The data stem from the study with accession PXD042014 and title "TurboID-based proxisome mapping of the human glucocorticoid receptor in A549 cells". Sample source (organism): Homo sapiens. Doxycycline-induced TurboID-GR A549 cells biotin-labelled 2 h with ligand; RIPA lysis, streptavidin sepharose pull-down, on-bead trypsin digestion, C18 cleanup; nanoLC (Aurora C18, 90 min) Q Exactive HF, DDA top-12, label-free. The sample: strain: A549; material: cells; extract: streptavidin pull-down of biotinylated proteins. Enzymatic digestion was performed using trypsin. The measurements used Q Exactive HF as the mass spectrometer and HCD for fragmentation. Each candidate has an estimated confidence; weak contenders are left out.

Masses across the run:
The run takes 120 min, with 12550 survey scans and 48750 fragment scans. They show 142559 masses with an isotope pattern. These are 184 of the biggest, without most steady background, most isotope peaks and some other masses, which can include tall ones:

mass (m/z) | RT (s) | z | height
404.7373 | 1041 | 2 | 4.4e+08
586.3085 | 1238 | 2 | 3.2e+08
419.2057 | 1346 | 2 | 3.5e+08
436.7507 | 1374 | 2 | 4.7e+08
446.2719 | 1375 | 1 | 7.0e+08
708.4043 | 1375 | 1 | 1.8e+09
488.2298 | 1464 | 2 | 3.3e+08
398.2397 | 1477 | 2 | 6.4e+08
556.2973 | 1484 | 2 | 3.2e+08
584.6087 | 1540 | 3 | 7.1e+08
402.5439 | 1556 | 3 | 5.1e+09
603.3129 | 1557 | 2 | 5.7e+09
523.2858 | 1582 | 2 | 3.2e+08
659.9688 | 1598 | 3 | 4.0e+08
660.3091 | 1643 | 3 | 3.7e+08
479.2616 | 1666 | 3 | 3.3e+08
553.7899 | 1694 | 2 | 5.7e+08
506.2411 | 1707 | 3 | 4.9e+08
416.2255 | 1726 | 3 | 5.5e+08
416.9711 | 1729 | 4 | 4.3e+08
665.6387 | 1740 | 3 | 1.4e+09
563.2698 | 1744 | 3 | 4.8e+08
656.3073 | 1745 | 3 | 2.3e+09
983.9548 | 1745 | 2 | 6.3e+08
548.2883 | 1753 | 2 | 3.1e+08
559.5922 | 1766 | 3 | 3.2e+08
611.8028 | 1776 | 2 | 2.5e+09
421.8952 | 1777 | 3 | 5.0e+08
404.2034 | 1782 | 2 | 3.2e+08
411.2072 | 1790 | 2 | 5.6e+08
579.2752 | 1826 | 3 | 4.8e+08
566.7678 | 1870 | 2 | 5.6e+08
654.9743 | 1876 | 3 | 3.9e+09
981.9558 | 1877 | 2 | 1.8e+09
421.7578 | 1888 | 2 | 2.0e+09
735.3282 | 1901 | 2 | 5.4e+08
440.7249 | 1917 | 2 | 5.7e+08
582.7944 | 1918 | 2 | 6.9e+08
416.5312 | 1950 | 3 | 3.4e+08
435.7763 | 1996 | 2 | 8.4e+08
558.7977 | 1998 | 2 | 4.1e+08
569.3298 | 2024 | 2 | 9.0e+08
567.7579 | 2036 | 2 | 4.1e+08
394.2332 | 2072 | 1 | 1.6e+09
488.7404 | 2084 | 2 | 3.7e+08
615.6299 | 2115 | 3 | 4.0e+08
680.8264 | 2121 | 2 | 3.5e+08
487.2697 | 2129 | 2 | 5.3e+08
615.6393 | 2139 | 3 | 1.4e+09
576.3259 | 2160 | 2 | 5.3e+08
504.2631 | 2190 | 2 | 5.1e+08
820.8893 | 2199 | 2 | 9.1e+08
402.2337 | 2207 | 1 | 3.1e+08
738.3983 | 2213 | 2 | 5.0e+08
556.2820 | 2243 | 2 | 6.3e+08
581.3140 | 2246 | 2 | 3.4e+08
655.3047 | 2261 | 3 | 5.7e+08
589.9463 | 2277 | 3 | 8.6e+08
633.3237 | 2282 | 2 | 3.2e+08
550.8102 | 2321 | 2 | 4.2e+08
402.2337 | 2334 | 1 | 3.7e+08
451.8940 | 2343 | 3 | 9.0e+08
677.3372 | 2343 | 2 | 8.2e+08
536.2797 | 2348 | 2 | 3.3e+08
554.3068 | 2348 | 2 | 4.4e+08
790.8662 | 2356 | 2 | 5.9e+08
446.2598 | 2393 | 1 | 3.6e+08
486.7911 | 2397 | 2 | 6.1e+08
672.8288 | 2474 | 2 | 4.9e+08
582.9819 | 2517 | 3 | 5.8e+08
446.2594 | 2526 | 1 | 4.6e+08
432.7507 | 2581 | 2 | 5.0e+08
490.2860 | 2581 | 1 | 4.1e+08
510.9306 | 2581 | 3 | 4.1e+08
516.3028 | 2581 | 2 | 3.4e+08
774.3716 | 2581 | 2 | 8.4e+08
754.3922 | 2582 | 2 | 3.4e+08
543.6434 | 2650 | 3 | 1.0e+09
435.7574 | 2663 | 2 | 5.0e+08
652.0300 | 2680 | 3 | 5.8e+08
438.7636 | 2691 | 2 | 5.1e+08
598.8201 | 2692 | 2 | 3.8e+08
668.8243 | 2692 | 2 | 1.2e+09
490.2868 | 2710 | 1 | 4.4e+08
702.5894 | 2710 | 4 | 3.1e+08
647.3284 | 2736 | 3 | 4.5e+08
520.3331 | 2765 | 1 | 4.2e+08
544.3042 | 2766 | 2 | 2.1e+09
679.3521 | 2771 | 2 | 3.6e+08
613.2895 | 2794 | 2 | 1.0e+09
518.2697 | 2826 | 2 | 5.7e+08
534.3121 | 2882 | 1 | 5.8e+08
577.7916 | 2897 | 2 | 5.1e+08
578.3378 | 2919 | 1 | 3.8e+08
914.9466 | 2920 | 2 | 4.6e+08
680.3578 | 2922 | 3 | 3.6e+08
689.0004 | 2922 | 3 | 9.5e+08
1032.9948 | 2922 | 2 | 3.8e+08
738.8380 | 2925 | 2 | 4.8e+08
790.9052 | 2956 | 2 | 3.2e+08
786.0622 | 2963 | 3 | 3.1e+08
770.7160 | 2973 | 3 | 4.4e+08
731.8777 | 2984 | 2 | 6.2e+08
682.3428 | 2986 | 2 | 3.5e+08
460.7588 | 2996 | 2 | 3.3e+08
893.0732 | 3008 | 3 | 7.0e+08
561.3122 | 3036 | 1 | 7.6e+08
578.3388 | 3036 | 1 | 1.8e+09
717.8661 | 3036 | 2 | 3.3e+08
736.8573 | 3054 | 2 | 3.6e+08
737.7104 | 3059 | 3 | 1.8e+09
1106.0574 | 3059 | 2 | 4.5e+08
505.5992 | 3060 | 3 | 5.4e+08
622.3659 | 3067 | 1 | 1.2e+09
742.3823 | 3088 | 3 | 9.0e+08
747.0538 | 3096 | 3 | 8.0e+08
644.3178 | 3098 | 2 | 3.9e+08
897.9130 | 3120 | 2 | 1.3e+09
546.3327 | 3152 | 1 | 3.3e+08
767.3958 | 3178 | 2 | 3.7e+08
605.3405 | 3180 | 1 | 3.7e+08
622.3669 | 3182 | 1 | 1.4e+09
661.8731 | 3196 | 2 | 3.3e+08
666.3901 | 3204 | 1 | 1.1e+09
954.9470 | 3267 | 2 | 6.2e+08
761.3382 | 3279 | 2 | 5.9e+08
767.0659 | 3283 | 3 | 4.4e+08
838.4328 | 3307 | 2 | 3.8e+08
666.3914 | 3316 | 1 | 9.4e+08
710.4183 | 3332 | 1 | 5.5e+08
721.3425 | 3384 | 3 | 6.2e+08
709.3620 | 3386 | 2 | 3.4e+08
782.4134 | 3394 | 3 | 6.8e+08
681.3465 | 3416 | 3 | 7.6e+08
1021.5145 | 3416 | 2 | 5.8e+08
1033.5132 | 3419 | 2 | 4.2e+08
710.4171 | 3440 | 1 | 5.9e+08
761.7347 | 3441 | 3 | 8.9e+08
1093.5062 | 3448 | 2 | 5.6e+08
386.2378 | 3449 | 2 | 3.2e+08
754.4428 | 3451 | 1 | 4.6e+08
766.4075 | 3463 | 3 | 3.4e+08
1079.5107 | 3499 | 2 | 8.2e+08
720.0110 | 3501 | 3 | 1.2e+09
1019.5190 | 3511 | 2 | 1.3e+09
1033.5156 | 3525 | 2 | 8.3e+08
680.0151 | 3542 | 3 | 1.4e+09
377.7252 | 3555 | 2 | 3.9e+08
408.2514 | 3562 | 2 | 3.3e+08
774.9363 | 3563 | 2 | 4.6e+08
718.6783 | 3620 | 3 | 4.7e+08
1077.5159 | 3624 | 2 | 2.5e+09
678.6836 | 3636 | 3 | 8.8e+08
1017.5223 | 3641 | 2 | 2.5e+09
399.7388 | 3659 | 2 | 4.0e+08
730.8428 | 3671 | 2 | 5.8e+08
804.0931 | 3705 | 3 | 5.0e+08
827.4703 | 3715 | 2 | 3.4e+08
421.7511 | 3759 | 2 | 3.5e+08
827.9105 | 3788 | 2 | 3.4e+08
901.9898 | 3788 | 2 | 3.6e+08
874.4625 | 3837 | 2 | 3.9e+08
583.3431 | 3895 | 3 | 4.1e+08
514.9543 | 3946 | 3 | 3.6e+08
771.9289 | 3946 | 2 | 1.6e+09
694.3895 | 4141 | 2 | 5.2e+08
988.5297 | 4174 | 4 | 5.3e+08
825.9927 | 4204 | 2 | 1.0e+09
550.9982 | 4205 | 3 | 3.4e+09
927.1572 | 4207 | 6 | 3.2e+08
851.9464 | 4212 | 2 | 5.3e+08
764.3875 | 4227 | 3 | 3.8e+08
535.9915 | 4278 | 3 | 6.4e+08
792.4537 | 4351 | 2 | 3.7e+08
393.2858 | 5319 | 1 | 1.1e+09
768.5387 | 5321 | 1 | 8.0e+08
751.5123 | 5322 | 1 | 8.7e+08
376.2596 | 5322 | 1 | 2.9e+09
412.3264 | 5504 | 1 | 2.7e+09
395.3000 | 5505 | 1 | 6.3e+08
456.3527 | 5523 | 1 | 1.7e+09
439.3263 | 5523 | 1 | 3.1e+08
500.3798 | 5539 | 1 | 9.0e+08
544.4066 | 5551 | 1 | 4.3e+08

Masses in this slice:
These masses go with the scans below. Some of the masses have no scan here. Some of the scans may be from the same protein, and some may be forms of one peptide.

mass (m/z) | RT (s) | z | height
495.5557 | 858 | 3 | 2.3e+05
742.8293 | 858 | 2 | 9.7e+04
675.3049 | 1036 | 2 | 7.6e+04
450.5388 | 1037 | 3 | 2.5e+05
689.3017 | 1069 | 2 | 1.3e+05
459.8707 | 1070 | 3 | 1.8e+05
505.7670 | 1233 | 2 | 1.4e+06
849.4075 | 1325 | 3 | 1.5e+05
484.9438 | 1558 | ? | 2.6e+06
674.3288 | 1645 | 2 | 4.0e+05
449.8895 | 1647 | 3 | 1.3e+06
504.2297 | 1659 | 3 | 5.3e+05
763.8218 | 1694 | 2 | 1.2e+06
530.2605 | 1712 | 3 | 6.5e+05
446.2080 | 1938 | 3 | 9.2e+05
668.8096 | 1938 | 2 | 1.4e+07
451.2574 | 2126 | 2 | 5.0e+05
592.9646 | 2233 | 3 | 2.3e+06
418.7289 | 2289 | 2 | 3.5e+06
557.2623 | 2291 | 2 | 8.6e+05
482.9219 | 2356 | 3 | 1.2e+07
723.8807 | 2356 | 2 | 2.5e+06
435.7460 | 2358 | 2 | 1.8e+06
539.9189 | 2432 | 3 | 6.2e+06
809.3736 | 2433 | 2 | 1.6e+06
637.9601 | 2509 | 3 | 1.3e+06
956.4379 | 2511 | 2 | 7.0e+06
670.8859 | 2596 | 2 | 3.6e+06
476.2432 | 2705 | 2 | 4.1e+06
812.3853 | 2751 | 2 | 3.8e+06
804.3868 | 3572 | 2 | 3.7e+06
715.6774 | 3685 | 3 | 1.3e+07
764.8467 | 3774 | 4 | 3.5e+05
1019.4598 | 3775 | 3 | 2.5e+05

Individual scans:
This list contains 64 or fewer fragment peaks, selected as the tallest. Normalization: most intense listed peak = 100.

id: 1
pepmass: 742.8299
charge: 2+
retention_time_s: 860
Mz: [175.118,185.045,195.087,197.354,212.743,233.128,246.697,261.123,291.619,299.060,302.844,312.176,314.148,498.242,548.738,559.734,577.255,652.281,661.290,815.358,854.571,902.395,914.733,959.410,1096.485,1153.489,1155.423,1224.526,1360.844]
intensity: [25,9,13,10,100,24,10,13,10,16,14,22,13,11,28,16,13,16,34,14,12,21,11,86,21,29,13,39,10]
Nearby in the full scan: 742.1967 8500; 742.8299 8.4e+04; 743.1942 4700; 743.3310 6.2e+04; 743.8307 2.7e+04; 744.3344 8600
Call: YPAGHGSASESEHR
Probability correct: 0.99
Annotated peaks:
175.118	y1
195.087	GH internal
233.128	a2
261.123	b2
312.176	y2
314.148	b3-H2O
548.738	y10^2+
577.255	y11^2+
652.281	b7-H2O
661.290	y13^2+
815.358	y7
902.395	y8
959.410	y9
1096.485	y10
1153.489	y11
1224.526	y12

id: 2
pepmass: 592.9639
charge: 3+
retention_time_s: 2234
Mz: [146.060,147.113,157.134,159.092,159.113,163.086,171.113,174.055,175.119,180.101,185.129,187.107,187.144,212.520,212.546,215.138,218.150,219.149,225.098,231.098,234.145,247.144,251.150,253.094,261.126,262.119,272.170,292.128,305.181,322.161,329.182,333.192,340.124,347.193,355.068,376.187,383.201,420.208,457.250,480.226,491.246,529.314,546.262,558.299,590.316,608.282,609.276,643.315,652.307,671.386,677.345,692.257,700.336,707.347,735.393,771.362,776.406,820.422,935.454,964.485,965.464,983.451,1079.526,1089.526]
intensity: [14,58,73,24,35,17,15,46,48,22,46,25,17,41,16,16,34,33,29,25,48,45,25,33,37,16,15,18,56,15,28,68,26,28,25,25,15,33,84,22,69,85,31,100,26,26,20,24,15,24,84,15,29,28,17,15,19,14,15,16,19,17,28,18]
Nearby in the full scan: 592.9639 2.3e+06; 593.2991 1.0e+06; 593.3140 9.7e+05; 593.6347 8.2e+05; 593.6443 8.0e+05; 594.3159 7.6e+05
Call: LAW(kyn)VSHDSTVSVADASK
Probability correct: 0.85
Runners-up: none of these 0.15
Annotated peaks:
147.113	y1
157.134	a2
159.092	immonium W
185.129	b2
234.145	y2
305.181	y3
340.124	SHD internal
420.208	y4
491.246	y5
590.316	y6
652.307	y13^2+
677.345	y7
776.406	y8
964.485	y10
983.451	b9-H2O
1079.526	y11

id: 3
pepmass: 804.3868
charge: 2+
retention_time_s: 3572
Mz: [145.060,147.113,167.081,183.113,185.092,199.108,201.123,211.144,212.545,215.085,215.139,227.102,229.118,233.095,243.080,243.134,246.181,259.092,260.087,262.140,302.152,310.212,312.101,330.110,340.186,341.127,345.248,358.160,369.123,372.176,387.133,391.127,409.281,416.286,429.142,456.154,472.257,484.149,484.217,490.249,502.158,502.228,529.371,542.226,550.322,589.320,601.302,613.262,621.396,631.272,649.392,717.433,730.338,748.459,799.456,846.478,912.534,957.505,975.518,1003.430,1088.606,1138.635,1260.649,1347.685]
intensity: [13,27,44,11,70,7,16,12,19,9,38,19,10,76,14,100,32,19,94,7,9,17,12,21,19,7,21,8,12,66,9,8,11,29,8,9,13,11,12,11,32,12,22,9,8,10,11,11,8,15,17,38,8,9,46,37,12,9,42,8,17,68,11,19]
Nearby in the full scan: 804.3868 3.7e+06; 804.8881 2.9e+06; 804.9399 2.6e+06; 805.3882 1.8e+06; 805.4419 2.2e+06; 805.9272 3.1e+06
Call: EMSGDLEEGMLAVVK
Probability correct: 0.99
Annotated peaks:
147.113	y1
233.095	a2
243.080	b2-H2O
246.181	y2
260.087	SGD internal
302.152	GML internal
330.110	b3-H2O
345.248	y3
358.160	DLE internal
387.133	b4-H2O
391.127	MSGD internal
416.286	y4
502.158	b5-H2O
529.371	y5
717.433	y7
846.478	y8
957.505	y9-H2O
975.518	y9
1088.606	y10
1260.649	y12
1347.685	y13
Apparently also in the isolation window: IEEVPELPLVVEDK, 2+, precursor 804.94. Ions: b2 243.134, y2 262.140, b3 372.176, y4 490.249, y5 589.320, y7 799.456, y8 912.534, y10 1138.635

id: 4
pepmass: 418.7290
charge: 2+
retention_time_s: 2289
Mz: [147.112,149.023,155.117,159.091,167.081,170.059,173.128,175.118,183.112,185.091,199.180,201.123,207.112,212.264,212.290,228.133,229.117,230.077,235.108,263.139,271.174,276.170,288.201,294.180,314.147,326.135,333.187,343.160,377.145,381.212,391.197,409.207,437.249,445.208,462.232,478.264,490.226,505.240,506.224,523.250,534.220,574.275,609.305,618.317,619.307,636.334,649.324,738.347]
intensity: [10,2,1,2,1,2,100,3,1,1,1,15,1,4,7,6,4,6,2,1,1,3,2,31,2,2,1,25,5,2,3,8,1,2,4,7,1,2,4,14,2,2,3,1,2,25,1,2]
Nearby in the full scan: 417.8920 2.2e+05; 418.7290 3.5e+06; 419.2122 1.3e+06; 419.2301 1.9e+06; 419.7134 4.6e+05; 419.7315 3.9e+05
Call: SIINDFK
Probability correct: 0.99
Annotated peaks:
147.112	y1
173.128	a2
183.112	b2-H2O
201.123	b2
228.133	IN internal
230.077	ND internal
276.170	y2-H2O
294.180	y2
343.160	IND internal
377.145	NDF internal
391.197	y3-H2O
409.207	y3
490.226	INDF internal
505.240	y4-H2O
506.224	y4-NH3
523.250	y4
618.317	y5-H2O
619.307	y5-NH3
636.334	y5

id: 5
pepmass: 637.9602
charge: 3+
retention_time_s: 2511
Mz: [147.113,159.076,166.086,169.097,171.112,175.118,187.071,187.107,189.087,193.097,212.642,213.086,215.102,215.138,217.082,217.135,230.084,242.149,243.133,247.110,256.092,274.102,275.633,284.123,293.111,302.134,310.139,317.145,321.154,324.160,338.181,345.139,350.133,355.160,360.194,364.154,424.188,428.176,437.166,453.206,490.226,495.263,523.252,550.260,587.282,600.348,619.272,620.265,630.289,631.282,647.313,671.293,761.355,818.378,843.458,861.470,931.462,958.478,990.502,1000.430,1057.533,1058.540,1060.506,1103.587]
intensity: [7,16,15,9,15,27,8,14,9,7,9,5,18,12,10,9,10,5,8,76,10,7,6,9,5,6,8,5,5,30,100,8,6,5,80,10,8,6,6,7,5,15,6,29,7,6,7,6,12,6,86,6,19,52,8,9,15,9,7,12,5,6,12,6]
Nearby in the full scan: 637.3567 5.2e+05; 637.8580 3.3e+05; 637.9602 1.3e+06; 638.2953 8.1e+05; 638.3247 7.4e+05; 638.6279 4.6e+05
Call: VDSAATSGYEIGNPPDYR
Probability correct: 0.99
Annotated peaks:
159.076	SA internal
171.112	IG internal
175.118	y1
187.107	a2
189.087	TS internal
213.086	PD internal
215.102	b2
215.138	EI-CO internal
243.133	EI internal
256.092	DSA-H2O internal
274.102	DSA internal
275.633	y4^2+
284.123	b3-H2O
293.111	YE internal
302.134	b3
310.139	PPD internal
317.145	ATSG internal
321.154	y2-NH3
324.160	y5^2+
338.181	y2
345.139	DSAA internal
350.133	GYE internal
355.160	b4-H2O
437.166	SGYE internal
453.206	y3
550.260	y4
630.289	y5-NH3
647.313	y5
671.293	b8-H2O
761.355	y6
818.378	y7
931.462	y8
1060.506	y9

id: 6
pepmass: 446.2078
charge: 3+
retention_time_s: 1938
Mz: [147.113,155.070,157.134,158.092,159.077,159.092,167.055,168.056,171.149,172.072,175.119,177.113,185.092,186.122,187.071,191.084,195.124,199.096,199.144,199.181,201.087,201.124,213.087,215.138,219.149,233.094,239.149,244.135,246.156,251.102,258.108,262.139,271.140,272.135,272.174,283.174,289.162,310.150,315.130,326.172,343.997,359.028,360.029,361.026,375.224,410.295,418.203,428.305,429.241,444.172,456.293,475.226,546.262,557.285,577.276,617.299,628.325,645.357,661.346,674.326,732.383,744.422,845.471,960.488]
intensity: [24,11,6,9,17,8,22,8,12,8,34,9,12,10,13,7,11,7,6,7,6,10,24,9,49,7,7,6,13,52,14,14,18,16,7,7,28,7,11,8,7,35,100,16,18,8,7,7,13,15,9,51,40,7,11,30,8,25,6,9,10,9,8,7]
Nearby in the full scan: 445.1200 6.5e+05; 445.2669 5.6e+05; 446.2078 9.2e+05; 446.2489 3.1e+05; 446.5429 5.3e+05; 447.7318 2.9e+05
Call: DAQELYAAGENR
Probability correct: 0.99
Annotated peaks:
158.092	y1-NH3
159.077	a2
175.119	y1
187.071	b2
258.108	AGE internal
272.135	y2-NH3
289.162	y2
315.130	b3
418.203	y3
444.172	b4
475.226	y4
546.262	y5
617.299	y6

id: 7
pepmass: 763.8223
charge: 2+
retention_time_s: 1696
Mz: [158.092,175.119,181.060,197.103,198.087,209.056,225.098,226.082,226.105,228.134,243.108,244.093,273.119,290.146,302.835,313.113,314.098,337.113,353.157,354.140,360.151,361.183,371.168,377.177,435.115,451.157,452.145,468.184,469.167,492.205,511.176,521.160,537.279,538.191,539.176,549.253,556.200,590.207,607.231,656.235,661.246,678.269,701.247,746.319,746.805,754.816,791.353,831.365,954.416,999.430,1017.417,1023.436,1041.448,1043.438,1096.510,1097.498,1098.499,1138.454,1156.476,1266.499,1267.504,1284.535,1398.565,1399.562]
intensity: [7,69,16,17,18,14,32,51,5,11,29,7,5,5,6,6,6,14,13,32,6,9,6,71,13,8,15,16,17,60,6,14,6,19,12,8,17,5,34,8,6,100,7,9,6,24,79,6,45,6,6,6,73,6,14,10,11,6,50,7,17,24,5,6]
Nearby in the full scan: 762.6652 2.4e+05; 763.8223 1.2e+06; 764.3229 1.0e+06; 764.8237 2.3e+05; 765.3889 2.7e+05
Call: QNQDSYLADDSDR
Probability correct: 0.99
Annotated peaks:
158.092	y1-NH3
175.119	y1
225.098	b2-H2O
226.082	b2-NH3
243.108	b2
244.093	QD internal
273.119	y2-NH3
290.146	y2
353.157	b3-H2O
354.140	b3-NH3
360.151	y3-NH3
371.168	b3
377.177	y3
468.184	b4-H2O
469.167	b4-NH3
492.205	y4
556.200	b5-NH3
590.207	y5-NH3
607.231	y5
661.246	y6-NH3
678.269	y6
754.816	p-H2O^2+
791.353	y7
831.365	b7-H2O
954.416	y8
1023.436	y9-H2O
1041.448	y9
1156.476	y10
1267.504	y11-NH3
1284.535	y11
1398.565	y12
1399.562	y12 isotope

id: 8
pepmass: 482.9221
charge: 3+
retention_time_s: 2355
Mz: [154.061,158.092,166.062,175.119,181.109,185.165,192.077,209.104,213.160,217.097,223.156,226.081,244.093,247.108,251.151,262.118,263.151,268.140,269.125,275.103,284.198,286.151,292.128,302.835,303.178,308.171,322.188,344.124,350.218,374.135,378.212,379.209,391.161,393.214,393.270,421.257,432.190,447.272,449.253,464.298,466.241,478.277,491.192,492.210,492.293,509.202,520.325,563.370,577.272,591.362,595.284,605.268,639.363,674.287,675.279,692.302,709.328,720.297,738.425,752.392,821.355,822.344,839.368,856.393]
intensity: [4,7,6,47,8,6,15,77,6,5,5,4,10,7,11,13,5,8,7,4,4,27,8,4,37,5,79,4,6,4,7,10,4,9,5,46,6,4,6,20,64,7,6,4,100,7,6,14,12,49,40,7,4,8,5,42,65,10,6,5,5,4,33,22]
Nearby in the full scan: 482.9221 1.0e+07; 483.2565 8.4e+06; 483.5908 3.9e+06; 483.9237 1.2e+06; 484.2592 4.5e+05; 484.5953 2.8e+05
Call: AHLVAVFNEYQR
Probability correct: 0.99
Annotated peaks:
158.092	y1-NH3
175.119	y1
181.109	a2
185.165	LV-CO internal
209.104	b2
213.160	LV internal
223.156	HL-CO internal
226.081	NE-H2O internal
244.093	NE internal
251.151	HL internal
262.118	FN internal
284.198	LVA internal
286.151	y2-NH3
292.128	YQ internal
303.178	y2
322.188	b3
350.218	HLV internal
391.161	FNE internal
421.257	b4
464.298	a5
466.241	y3
492.293	b5
563.370	a6
577.272	y4-H2O
591.362	b6
595.284	y4
692.302	y5-NH3
709.328	y5
738.425	b7
839.368	y6-NH3
856.393	y6

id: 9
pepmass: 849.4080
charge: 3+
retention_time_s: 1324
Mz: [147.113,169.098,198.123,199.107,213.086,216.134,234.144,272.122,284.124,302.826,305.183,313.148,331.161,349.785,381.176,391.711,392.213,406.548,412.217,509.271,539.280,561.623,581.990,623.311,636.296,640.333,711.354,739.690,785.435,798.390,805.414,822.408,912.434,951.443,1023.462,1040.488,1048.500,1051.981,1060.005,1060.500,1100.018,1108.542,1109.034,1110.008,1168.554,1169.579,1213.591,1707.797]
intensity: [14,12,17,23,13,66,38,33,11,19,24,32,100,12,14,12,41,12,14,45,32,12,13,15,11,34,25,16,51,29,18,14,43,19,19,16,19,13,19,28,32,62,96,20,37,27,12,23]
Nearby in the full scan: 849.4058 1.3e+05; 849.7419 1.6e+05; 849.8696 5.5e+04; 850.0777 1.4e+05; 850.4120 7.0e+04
Call: SKDPPGEKPAQNEGAQNSATFSASK
Probability correct: 0.99
Annotated peaks:
147.113	y1
169.098	PA internal
198.123	b2-H2O
199.107	b2-NH3
213.086	DP internal
216.134	b2
234.144	y2
284.124	PGE internal
305.183	y3
313.148	b3-H2O
331.161	b3
381.176	PPGE internal
392.213	y4
412.217	PGEK internal
509.271	PPGEK internal
539.280	y5
623.311	y6-NH3
640.333	y6
711.354	y7
798.390	y8
822.408	b8-NH3
912.434	y9
1023.462	y10-NH3
1040.488	y10
1060.005	y21^2+
1060.500	y21^2+ isotope
1100.018	y22-NH3^2+
1108.542	y22^2+
1109.034	y22^2+ isotope
1168.554	y12
1707.797	y17

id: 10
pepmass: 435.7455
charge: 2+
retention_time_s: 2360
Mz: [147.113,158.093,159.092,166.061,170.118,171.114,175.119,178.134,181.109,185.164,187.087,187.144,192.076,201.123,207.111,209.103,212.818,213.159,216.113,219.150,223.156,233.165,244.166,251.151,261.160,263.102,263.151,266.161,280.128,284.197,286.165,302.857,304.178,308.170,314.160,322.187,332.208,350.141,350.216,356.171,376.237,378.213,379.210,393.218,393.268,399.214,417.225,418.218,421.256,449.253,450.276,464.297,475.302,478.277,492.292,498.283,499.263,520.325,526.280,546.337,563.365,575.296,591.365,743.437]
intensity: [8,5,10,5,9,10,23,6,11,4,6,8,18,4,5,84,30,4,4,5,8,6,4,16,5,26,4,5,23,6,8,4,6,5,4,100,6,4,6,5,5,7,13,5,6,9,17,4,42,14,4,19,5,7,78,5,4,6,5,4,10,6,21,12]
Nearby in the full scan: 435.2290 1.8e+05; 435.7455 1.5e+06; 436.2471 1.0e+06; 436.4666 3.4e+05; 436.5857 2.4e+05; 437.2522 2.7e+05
Against scan 8, the neutral mass is about 576.27 Da lighter. The two peak together, so the shorter may have broken off the longer in the ion source. Recurring here: scan 8's b2, b3, b4, b5 and b6. Shifted by that mass: that scan's y6 to 280.128 (y2 here).
Call: AHLVAVFN
Probability correct: 0.95
Annotated peaks:
171.114	VA internal
181.109	a2
185.164	LV-CO internal
209.103	b2
213.159	LV internal
223.156	HL-CO internal
251.151	HL internal
263.102	y2-NH3
280.128	y2
284.197	LVA internal
304.178	b3-H2O
322.187	b3
350.216	HLV internal
421.256	b4
464.297	a5
492.292	b5
563.365	a6
591.365	b6

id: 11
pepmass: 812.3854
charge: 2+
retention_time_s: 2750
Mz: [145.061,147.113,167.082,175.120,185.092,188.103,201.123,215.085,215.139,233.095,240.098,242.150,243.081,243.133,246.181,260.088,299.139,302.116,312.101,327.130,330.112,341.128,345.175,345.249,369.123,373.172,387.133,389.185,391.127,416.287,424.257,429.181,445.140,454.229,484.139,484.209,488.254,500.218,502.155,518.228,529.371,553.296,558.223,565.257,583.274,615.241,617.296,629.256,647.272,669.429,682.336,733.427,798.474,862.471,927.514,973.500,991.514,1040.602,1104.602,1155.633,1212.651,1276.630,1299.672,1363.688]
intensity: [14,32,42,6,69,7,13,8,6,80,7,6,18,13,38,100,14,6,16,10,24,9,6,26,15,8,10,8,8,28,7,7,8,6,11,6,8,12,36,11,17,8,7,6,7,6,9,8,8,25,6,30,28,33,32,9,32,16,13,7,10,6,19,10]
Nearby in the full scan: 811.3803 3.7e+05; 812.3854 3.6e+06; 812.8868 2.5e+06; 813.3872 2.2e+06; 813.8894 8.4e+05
Compared with scan 3, this peptide measures about 16.00 Da heavier. Recurring here: scan 3's y1, y2, y3, y4 and y5. Moved by the same mass: that scan's y7 to 733.427, y8 to 862.471, y9 to 991.514, y10 to 1104.602, y13 to 1363.688.
Call: EMSGDLEEGM(ox)LAVVK
Probability correct: 0.99
Annotated peaks:
145.061	SG internal
147.113	y1
215.139	LE-CO internal
233.095	a2
243.081	b2-H2O
243.133	LE internal
246.181	y2
260.088	SGD internal
330.112	b3-H2O
345.249	y3
373.172	SGDL internal
387.133	b4-H2O
389.185	GM(ox)LA internal
391.127	MSGD internal
416.287	y4
502.155	b5-H2O
529.371	y5
615.241	b6-H2O
669.429	y7-CH4SO
682.336	y13^2+
733.427	y7
798.474	y8-CH4SO
862.471	y8
927.514	y9-CH4SO
973.500	y9-H2O
991.514	y9
1040.602	y10-CH4SO
1104.602	y10
1155.633	y11-CH4SO
1212.651	y12-CH4SO
1299.672	y13-CH4SO
1363.688	y13

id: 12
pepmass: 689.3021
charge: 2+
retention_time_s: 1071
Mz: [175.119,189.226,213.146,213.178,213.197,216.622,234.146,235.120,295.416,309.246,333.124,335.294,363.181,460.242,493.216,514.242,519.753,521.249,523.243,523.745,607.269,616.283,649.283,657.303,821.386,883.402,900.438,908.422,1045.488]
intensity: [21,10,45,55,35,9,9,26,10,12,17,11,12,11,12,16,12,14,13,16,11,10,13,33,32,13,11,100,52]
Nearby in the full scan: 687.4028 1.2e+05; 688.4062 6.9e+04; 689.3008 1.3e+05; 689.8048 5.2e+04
Call: M(ox)GQHSSNVQW(diox)R
Probability correct: 0.90
Annotated peaks:
175.119	y1
333.124	b3
493.216	b9^2+
514.242	y8-H2O^2+
521.249	y3
523.243	y8^2+
523.745	y8^2+ isotope
607.269	y10-NH3^2+
657.303	p-CH4SO^2+
821.386	y6
908.422	y7
1045.488	y8

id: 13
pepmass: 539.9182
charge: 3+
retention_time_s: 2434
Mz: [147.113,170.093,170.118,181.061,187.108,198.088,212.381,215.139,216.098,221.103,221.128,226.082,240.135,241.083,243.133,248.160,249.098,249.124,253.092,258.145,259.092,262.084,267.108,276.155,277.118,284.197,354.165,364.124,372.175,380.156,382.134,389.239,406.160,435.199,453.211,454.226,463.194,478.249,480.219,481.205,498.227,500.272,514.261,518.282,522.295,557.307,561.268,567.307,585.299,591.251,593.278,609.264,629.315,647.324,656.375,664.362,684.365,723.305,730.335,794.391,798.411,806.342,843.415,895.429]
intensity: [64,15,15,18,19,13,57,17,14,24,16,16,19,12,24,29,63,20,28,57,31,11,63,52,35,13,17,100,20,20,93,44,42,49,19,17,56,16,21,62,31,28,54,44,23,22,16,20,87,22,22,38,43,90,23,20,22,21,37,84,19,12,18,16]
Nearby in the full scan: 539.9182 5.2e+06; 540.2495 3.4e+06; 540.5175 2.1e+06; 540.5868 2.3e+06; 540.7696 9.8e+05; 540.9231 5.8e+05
Call: EHDVQNTFEELEK
Probability correct: 0.99
Annotated peaks:
147.113	y1
198.088	NT-H2O internal
215.139	EL-CO internal
216.098	NT internal
221.128	TF-CO internal
241.083	EE-H2O internal
243.133	EL internal
249.098	b2-H2O
249.124	TF internal
253.092	HD internal
258.145	y2-H2O
259.092	EE internal
267.108	b2
276.155	y2
277.118	FE internal
354.165	EEL-H2O internal
364.124	b3-H2O
372.175	EEL internal
382.134	b3
389.239	y3
406.160	FEE internal
453.211	a4
463.194	b4-H2O
480.219	HDVQ internal
481.205	b4
500.272	y4-H2O
518.282	y4
591.251	b5-H2O
609.264	b5
629.315	y5-H2O
647.324	y5
723.305	b6
794.391	y6
806.342	b7-H2O
Apparently also in the isolation window: ERVEAVNM(ox)AEGIIHDTETK, 4+, precursor 540.27. Ions: y2 248.160, y4 478.249, b4 514.261, b5 585.299, y5 593.278, b6 684.365, y6 730.335, b7 798.411, y7 843.415

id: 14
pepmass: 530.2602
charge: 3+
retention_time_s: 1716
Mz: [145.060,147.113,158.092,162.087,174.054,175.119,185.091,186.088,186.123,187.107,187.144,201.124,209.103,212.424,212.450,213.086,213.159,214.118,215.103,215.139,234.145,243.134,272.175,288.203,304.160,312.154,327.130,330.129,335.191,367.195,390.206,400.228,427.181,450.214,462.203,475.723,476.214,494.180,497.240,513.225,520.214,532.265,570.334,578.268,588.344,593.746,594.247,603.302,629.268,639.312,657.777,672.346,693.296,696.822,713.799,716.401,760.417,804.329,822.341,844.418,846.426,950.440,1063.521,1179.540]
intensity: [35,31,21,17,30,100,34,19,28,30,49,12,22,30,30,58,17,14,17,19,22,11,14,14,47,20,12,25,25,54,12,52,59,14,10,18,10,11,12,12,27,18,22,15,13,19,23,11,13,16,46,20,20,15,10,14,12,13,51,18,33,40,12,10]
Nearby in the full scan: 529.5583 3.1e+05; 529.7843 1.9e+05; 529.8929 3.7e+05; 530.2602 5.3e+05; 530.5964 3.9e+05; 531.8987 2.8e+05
Call: VPDVDIKEDQDTSK
Probability correct: 0.99
Annotated peaks:
147.113	y1
234.145	y2
312.154	b3
330.129	DVD internal
335.191	y3
427.181	PDVD internal
450.214	y4
475.723	y8^2+
497.240	b9-H2O^2+
532.265	y9^2+
578.268	y5
639.312	y11^2+
693.296	y6
696.822	y12^2+
804.329	y7-H2O
822.341	y7
950.440	y8
1063.521	y9

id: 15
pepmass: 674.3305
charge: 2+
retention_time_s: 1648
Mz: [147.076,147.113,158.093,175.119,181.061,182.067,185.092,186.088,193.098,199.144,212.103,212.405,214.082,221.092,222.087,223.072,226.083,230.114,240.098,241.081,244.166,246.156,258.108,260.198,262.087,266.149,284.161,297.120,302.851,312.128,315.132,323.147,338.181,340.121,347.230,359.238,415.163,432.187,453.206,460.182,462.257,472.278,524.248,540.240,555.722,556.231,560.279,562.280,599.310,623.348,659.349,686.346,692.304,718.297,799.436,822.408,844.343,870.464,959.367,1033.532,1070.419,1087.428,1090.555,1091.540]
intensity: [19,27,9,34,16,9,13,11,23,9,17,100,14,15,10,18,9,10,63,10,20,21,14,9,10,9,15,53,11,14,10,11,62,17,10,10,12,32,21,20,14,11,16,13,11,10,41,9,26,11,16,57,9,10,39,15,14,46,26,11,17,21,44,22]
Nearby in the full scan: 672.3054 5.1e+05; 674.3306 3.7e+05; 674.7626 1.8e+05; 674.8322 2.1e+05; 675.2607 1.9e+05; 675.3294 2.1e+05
Call: EQGYALSHDSLK
Probability correct: 0.99
Annotated peaks:
147.113	y1
230.114	a2
240.098	b2-H2O
241.081	b2-NH3
258.108	b2
260.198	y2
297.120	b3-H2O
315.132	b3
338.181	LSH internal
347.230	y3
453.206	LSHD internal
460.182	b4-H2O
462.257	y4
599.310	y5
686.346	y6
799.436	y7
870.464	y8
1033.532	y9
1090.555	y10

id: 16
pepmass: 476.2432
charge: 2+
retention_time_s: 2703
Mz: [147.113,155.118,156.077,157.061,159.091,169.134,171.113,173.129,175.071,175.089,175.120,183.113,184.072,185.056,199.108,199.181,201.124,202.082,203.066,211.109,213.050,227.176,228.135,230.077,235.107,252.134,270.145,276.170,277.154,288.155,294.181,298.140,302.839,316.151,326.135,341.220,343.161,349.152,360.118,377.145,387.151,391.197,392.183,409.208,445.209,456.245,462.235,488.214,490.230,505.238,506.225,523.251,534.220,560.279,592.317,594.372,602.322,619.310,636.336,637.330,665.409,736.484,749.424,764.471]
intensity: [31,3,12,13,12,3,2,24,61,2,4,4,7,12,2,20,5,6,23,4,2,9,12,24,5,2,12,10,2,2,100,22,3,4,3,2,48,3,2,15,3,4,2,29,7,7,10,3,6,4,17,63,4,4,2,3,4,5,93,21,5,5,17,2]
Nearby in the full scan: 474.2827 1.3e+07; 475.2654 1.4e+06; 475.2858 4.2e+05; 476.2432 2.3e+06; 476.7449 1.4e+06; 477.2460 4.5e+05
Compared with scan 4, the neutral mass is about 115.03 Da heavier. Recurring here: scan 4's y1, y2, y3, y4 and y5. Moved by the same mass: scan 4's b2 to 316.151 (b3 here).
Call: DSIINDFK
Probability correct: 0.99
Annotated peaks:
147.113	y1
173.129	SI-CO internal
175.071	a2
183.113	SI-H2O internal
185.056	b2-H2O
199.181	II-CO internal
201.124	SI internal
202.082	ND-CO internal
203.066	b2
227.176	II internal
228.135	IN internal
230.077	ND internal
276.170	y2-H2O
277.154	y2-NH3
288.155	a3
294.181	y2
298.140	b3-H2O
316.151	b3
341.220	IIN internal
343.161	IND internal
377.145	NDF internal
391.197	y3-H2O
392.183	y3-NH3
409.208	y3
456.245	IIND internal
490.230	INDF internal
505.238	y4-H2O
506.225	y4-NH3
523.251	y4
619.310	y5-NH3
636.336	y5
749.424	y6

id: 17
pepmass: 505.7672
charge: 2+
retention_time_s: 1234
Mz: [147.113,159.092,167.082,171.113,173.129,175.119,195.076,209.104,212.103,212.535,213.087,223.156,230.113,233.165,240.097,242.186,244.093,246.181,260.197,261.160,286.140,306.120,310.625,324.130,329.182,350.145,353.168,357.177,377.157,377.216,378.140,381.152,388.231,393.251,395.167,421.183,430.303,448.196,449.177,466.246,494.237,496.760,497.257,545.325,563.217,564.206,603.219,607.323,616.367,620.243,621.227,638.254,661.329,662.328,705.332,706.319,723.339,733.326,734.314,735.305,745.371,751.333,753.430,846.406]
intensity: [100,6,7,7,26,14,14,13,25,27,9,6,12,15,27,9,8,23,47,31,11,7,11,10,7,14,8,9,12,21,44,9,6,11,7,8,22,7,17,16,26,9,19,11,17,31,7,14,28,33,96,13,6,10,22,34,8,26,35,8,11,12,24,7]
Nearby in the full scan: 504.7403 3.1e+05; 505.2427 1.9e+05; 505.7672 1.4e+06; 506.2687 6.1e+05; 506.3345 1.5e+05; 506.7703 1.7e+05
Call: QEHADGLLK
Probability correct: 0.99
Annotated peaks:
147.113	y1
171.113	GL internal
209.104	HA internal
230.113	a2
240.097	b2-H2O
242.186	y2-H2O
244.093	ADG internal
260.197	y2
286.140	DGL internal
310.625	b6-H2O^2+
324.130	HAD internal
357.177	ADGL internal
377.157	b3-H2O
377.216	y7^2+
378.140	b3-NH3
381.152	HADG internal
395.167	b3
430.303	y4
448.196	b4-H2O
449.177	b4-NH3
496.760	p-H2O^2+
497.257	p-NH3^2+
545.325	y5
563.217	b5-H2O
564.206	b5-NH3
616.367	y6
620.243	b6-H2O
621.227	b6-NH3
638.254	b6
723.339	a7
733.326	b7-H2O
734.314	b7-NH3
751.333	b7
753.430	y7
846.406	b8-H2O

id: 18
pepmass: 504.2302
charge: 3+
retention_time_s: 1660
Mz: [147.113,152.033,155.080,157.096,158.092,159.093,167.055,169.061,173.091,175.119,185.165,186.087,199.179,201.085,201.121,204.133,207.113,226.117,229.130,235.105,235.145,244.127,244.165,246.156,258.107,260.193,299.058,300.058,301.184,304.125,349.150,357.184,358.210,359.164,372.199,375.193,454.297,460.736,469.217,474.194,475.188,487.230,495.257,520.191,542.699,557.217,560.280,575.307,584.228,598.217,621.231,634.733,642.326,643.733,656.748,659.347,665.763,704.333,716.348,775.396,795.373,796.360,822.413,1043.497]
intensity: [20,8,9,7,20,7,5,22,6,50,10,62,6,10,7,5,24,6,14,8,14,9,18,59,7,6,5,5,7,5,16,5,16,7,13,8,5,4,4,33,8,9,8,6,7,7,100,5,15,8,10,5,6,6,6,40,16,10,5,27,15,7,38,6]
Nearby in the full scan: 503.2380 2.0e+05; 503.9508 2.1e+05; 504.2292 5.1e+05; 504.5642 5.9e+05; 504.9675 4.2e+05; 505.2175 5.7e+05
Call: RSDDM(ox)FTFHGPGK
Probability correct: 0.90
Annotated peaks:
147.113	y1
204.133	y2
301.184	y3
358.210	y4
359.164	b3
372.199	y7^2+
474.194	b4
621.231	b5
642.326	y6

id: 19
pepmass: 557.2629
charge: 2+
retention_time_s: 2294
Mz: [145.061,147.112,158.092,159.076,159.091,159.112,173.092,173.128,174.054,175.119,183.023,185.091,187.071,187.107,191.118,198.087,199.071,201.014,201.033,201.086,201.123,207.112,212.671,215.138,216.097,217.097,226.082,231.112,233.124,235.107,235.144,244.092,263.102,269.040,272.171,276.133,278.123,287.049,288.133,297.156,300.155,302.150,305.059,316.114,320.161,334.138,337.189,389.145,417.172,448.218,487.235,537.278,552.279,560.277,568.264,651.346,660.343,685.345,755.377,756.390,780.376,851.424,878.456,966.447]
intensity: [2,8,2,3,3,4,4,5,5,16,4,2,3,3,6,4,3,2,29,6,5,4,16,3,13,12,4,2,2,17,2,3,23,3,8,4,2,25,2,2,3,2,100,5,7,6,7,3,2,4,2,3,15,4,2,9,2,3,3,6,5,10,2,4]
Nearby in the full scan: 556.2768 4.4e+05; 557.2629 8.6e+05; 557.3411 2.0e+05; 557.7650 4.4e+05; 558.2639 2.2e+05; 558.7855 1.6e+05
Call: FDAEVSQW(kyn)K
Probability correct: 0.90
Annotated peaks:
147.112	y1
159.091	immonium W
235.107	a2
263.102	b2
300.155	AEV internal
316.114	DAE internal
320.161	y2-NH3
334.138	b3
337.189	y2
448.218	y3-NH3
552.279	y4
651.346	y5
780.376	y6
851.424	y7
966.447	y8

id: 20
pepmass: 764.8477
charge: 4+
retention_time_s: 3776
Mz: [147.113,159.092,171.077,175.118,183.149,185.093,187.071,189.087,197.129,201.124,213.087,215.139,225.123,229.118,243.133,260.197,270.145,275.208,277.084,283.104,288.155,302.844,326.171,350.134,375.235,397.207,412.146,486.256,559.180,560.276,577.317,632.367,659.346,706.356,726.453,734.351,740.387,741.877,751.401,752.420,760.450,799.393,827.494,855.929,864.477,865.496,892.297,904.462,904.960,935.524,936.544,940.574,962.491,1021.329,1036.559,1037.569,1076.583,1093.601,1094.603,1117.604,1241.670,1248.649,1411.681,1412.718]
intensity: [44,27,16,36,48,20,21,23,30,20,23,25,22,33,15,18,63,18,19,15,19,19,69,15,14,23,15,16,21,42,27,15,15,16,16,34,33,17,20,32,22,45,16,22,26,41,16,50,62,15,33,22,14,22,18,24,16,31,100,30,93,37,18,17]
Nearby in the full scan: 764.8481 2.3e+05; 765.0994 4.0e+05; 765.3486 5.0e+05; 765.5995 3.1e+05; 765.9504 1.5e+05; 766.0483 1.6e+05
Call: EGNEM(ox)EGEELDPLDAYMEEVKEEVKK
Probability correct: 0.99
Annotated peaks:
147.113	y1
187.071	b2
275.208	y2
283.104	b3-H2O
326.171	LDP internal
350.134	DAY internal
397.207	PLDA internal
412.146	b4-H2O
486.256	EEVK internal
559.180	b5-H2O
632.367	y5
706.356	y11^2+
741.877	y12^2+
760.450	y6
799.393	y13^2+
855.929	y14^2+
892.297	b8
904.462	y15^2+
904.960	y15^2+ isotope
1021.329	b9
1117.604	y9
1248.649	y10

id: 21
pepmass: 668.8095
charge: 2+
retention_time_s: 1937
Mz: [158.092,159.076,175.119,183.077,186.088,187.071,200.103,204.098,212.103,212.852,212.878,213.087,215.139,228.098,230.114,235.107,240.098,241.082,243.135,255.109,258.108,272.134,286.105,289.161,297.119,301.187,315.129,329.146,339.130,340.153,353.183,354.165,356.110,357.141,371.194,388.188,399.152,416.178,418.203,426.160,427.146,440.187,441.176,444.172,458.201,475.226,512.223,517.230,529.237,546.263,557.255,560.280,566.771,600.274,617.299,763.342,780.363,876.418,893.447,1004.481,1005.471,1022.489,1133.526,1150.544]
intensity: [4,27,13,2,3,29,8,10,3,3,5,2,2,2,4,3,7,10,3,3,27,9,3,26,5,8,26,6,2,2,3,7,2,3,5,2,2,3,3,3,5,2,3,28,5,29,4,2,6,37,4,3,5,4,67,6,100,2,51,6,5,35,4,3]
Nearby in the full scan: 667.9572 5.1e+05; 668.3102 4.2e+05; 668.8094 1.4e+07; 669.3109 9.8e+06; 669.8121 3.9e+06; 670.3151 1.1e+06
The same neutral mass as scan 6, in a different charge state and at about the same time. Recurring here: scan 6's b3, b4, y1, y2, y3, y4, y5 and y6.
Call: DAQELYAAGENR
Probability correct: 0.99
Annotated peaks:
158.092	y1-NH3
159.076	a2
175.119	y1
187.071	b2
200.103	AQ internal
215.139	EL-CO internal
230.114	QE-CO internal
235.107	YA internal
240.098	QE-H2O internal
243.135	EL internal
258.108	QE internal
272.134	y2-NH3
289.161	y2
297.119	b3-H2O
315.129	b3
329.146	AQE internal
353.183	QEL-H2O internal
371.194	QEL internal
416.178	a4
418.203	y3
426.160	b4-H2O
427.146	b4-NH3
444.172	b4
458.201	y4-NH3
475.226	y4
529.237	y5-NH3
546.263	y5
557.255	b5
566.771	y10-H2O^2+
600.274	y6-NH3
617.299	y6
763.342	y7-NH3
780.363	y7
876.418	y8-NH3
893.447	y8
1004.481	y9-H2O
1005.471	y9-NH3
1022.489	y9
1133.526	y10-NH3
1150.544	y10

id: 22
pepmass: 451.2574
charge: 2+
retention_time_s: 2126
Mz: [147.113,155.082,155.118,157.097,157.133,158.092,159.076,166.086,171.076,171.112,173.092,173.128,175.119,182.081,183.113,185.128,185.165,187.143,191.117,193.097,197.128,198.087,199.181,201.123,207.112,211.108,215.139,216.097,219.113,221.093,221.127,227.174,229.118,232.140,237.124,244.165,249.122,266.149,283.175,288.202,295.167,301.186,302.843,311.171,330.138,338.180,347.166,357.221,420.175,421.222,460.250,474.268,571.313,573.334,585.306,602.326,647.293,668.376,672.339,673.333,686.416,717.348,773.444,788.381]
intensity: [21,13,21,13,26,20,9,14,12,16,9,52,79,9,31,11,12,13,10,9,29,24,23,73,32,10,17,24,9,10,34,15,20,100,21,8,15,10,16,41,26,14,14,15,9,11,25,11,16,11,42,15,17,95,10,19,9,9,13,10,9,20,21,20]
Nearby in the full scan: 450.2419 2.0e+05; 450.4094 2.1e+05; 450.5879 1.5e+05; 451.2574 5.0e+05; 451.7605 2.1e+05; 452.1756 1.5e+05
Call: GASILLDGR
Probability correct: 0.99
Annotated peaks:
158.092	y1-NH3
175.119	y1
198.087	b3-H2O
216.097	b3
232.140	y2
311.171	b4-H2O
330.138	y3-NH3
347.166	y3
460.250	y4
573.334	y5
686.416	y6
773.444	y7

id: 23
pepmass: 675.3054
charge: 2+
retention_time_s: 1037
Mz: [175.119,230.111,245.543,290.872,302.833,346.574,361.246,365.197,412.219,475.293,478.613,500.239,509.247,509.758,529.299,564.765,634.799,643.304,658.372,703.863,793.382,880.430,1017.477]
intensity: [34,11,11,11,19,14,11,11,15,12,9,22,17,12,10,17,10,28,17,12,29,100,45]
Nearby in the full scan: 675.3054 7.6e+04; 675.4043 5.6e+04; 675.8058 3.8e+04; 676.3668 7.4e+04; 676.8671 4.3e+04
Relative to scan 12, the neutral mass is about 27.99 Da lighter. The peaks in common include scan 12's y1. Moved by the same mass, divided by the ion's charge: that scan's y6 to 793.382, y7 to 880.430, y8 to 1017.477, y8^2+ to 509.247.
Call: M(ox)GQHSSNVQW(kyn)R
Probability correct: 0.90
Annotated peaks:
175.119	y1
365.197	y2
500.239	y8-H2O^2+
509.247	y8^2+
564.765	y9-NH3^2+
643.304	p-CH4SO^2+
793.382	y6
880.430	y7
1017.477	y8

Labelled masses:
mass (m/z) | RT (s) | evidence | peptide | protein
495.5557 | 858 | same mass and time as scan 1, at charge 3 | YPAGHGSASESEHR | NRIP1
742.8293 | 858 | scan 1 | YPAGHGSASESEHR | NRIP1
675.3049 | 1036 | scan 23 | M(ox)GQHSSNVQW(kyn)R | RANBP2
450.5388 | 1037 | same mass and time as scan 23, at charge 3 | M(ox)GQHSSNVQW(kyn)R | RANBP2
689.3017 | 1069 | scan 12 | M(ox)GQHSSNVQW(diox)R | RANBP2
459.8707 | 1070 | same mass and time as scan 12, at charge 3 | M(ox)GQHSSNVQW(diox)R | RANBP2
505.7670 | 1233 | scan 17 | QEHADGLLK | DDX46
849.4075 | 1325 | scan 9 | SKDPPGEKPAQNEGAQNSATFSASK | NRIP1
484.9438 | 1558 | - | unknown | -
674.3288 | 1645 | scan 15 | EQGYALSHDSLK | NRIP1
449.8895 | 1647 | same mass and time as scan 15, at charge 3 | EQGYALSHDSLK | NRIP1
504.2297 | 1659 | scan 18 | RSDDM(ox)FTFHGPGK | RANBP2
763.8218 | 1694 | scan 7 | QNQDSYLADDSDR | NRIP1
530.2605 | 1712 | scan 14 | VPDVDIKEDQDTSK | NRIP1
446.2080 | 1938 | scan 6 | DAQELYAAGENR | ANXA11
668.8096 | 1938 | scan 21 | DAQELYAAGENR | ANXA11
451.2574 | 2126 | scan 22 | GASILLDGR | ALDH6A1
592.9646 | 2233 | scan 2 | LAW(kyn)VSHDSTVSVADASK | ARPC1A
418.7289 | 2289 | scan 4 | SIINDFK | DDX46
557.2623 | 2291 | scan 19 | FDAEVSQW(kyn)K | RANBP2 (or a close relative)
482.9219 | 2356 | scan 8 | AHLVAVFNEYQR | ANXA11
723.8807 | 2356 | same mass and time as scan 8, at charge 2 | AHLVAVFNEYQR | ANXA11
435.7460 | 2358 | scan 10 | AHLVAVFN | ANXA11
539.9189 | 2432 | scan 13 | EHDVQNTFEELEK | CBR4
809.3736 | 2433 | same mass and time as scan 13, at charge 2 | EHDVQNTFEELEK | CBR4
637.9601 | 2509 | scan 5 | VDSAATSGYEIGNPPDYR | ACP1
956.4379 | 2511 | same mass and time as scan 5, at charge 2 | VDSAATSGYEIGNPPDYR | ACP1
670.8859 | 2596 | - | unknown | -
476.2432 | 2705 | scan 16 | DSIINDFK | DDX46
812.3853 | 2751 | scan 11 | EMSGDLEEGM(ox)LAVVK | ANXA11
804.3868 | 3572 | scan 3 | EMSGDLEEGMLAVVK | ANXA11
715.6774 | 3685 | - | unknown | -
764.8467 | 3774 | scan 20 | EGNEM(ox)EGEELDPLDAYMEEVKEEVKK | DDX46
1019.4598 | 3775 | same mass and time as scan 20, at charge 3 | EGNEM(ox)EGEELDPLDAYMEEVKEEVKK | DDX46

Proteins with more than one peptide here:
- Scans 1, 7, 9, 14 and 15: 5 peptides of Nuclear receptor-interacting protein 1 (NRIP1, P48552). These scans cover residues 159-170, 475-488, 605-629, 825-837 and 911-924 of its 1158 residues.
- Scans 3, 6, 8, 10, 11 and 21: 4 peptides of Annexin A11 (ANXA11, P50995). These scans cover residues 360-371, 389-400 and 413-427 of its 505 residues.
- Scans 4, 16, 17 and 20: 4 peptides of Probable ATP-dependent RNA helicase DDX46 (DDX46, Q7L014). These scans cover residues 216-241, 629-637 and 659-666 of its 1031 residues.
- Scans 12, 18, 19 and 23: 3 peptides of E3 SUMO-protein ligase RanBP2 (RANBP2, P49792). These scans cover residues 300-310, 1127-1139 and 2045-2053 of its 3224 residues. 1 of the peptides could also come from a close relative.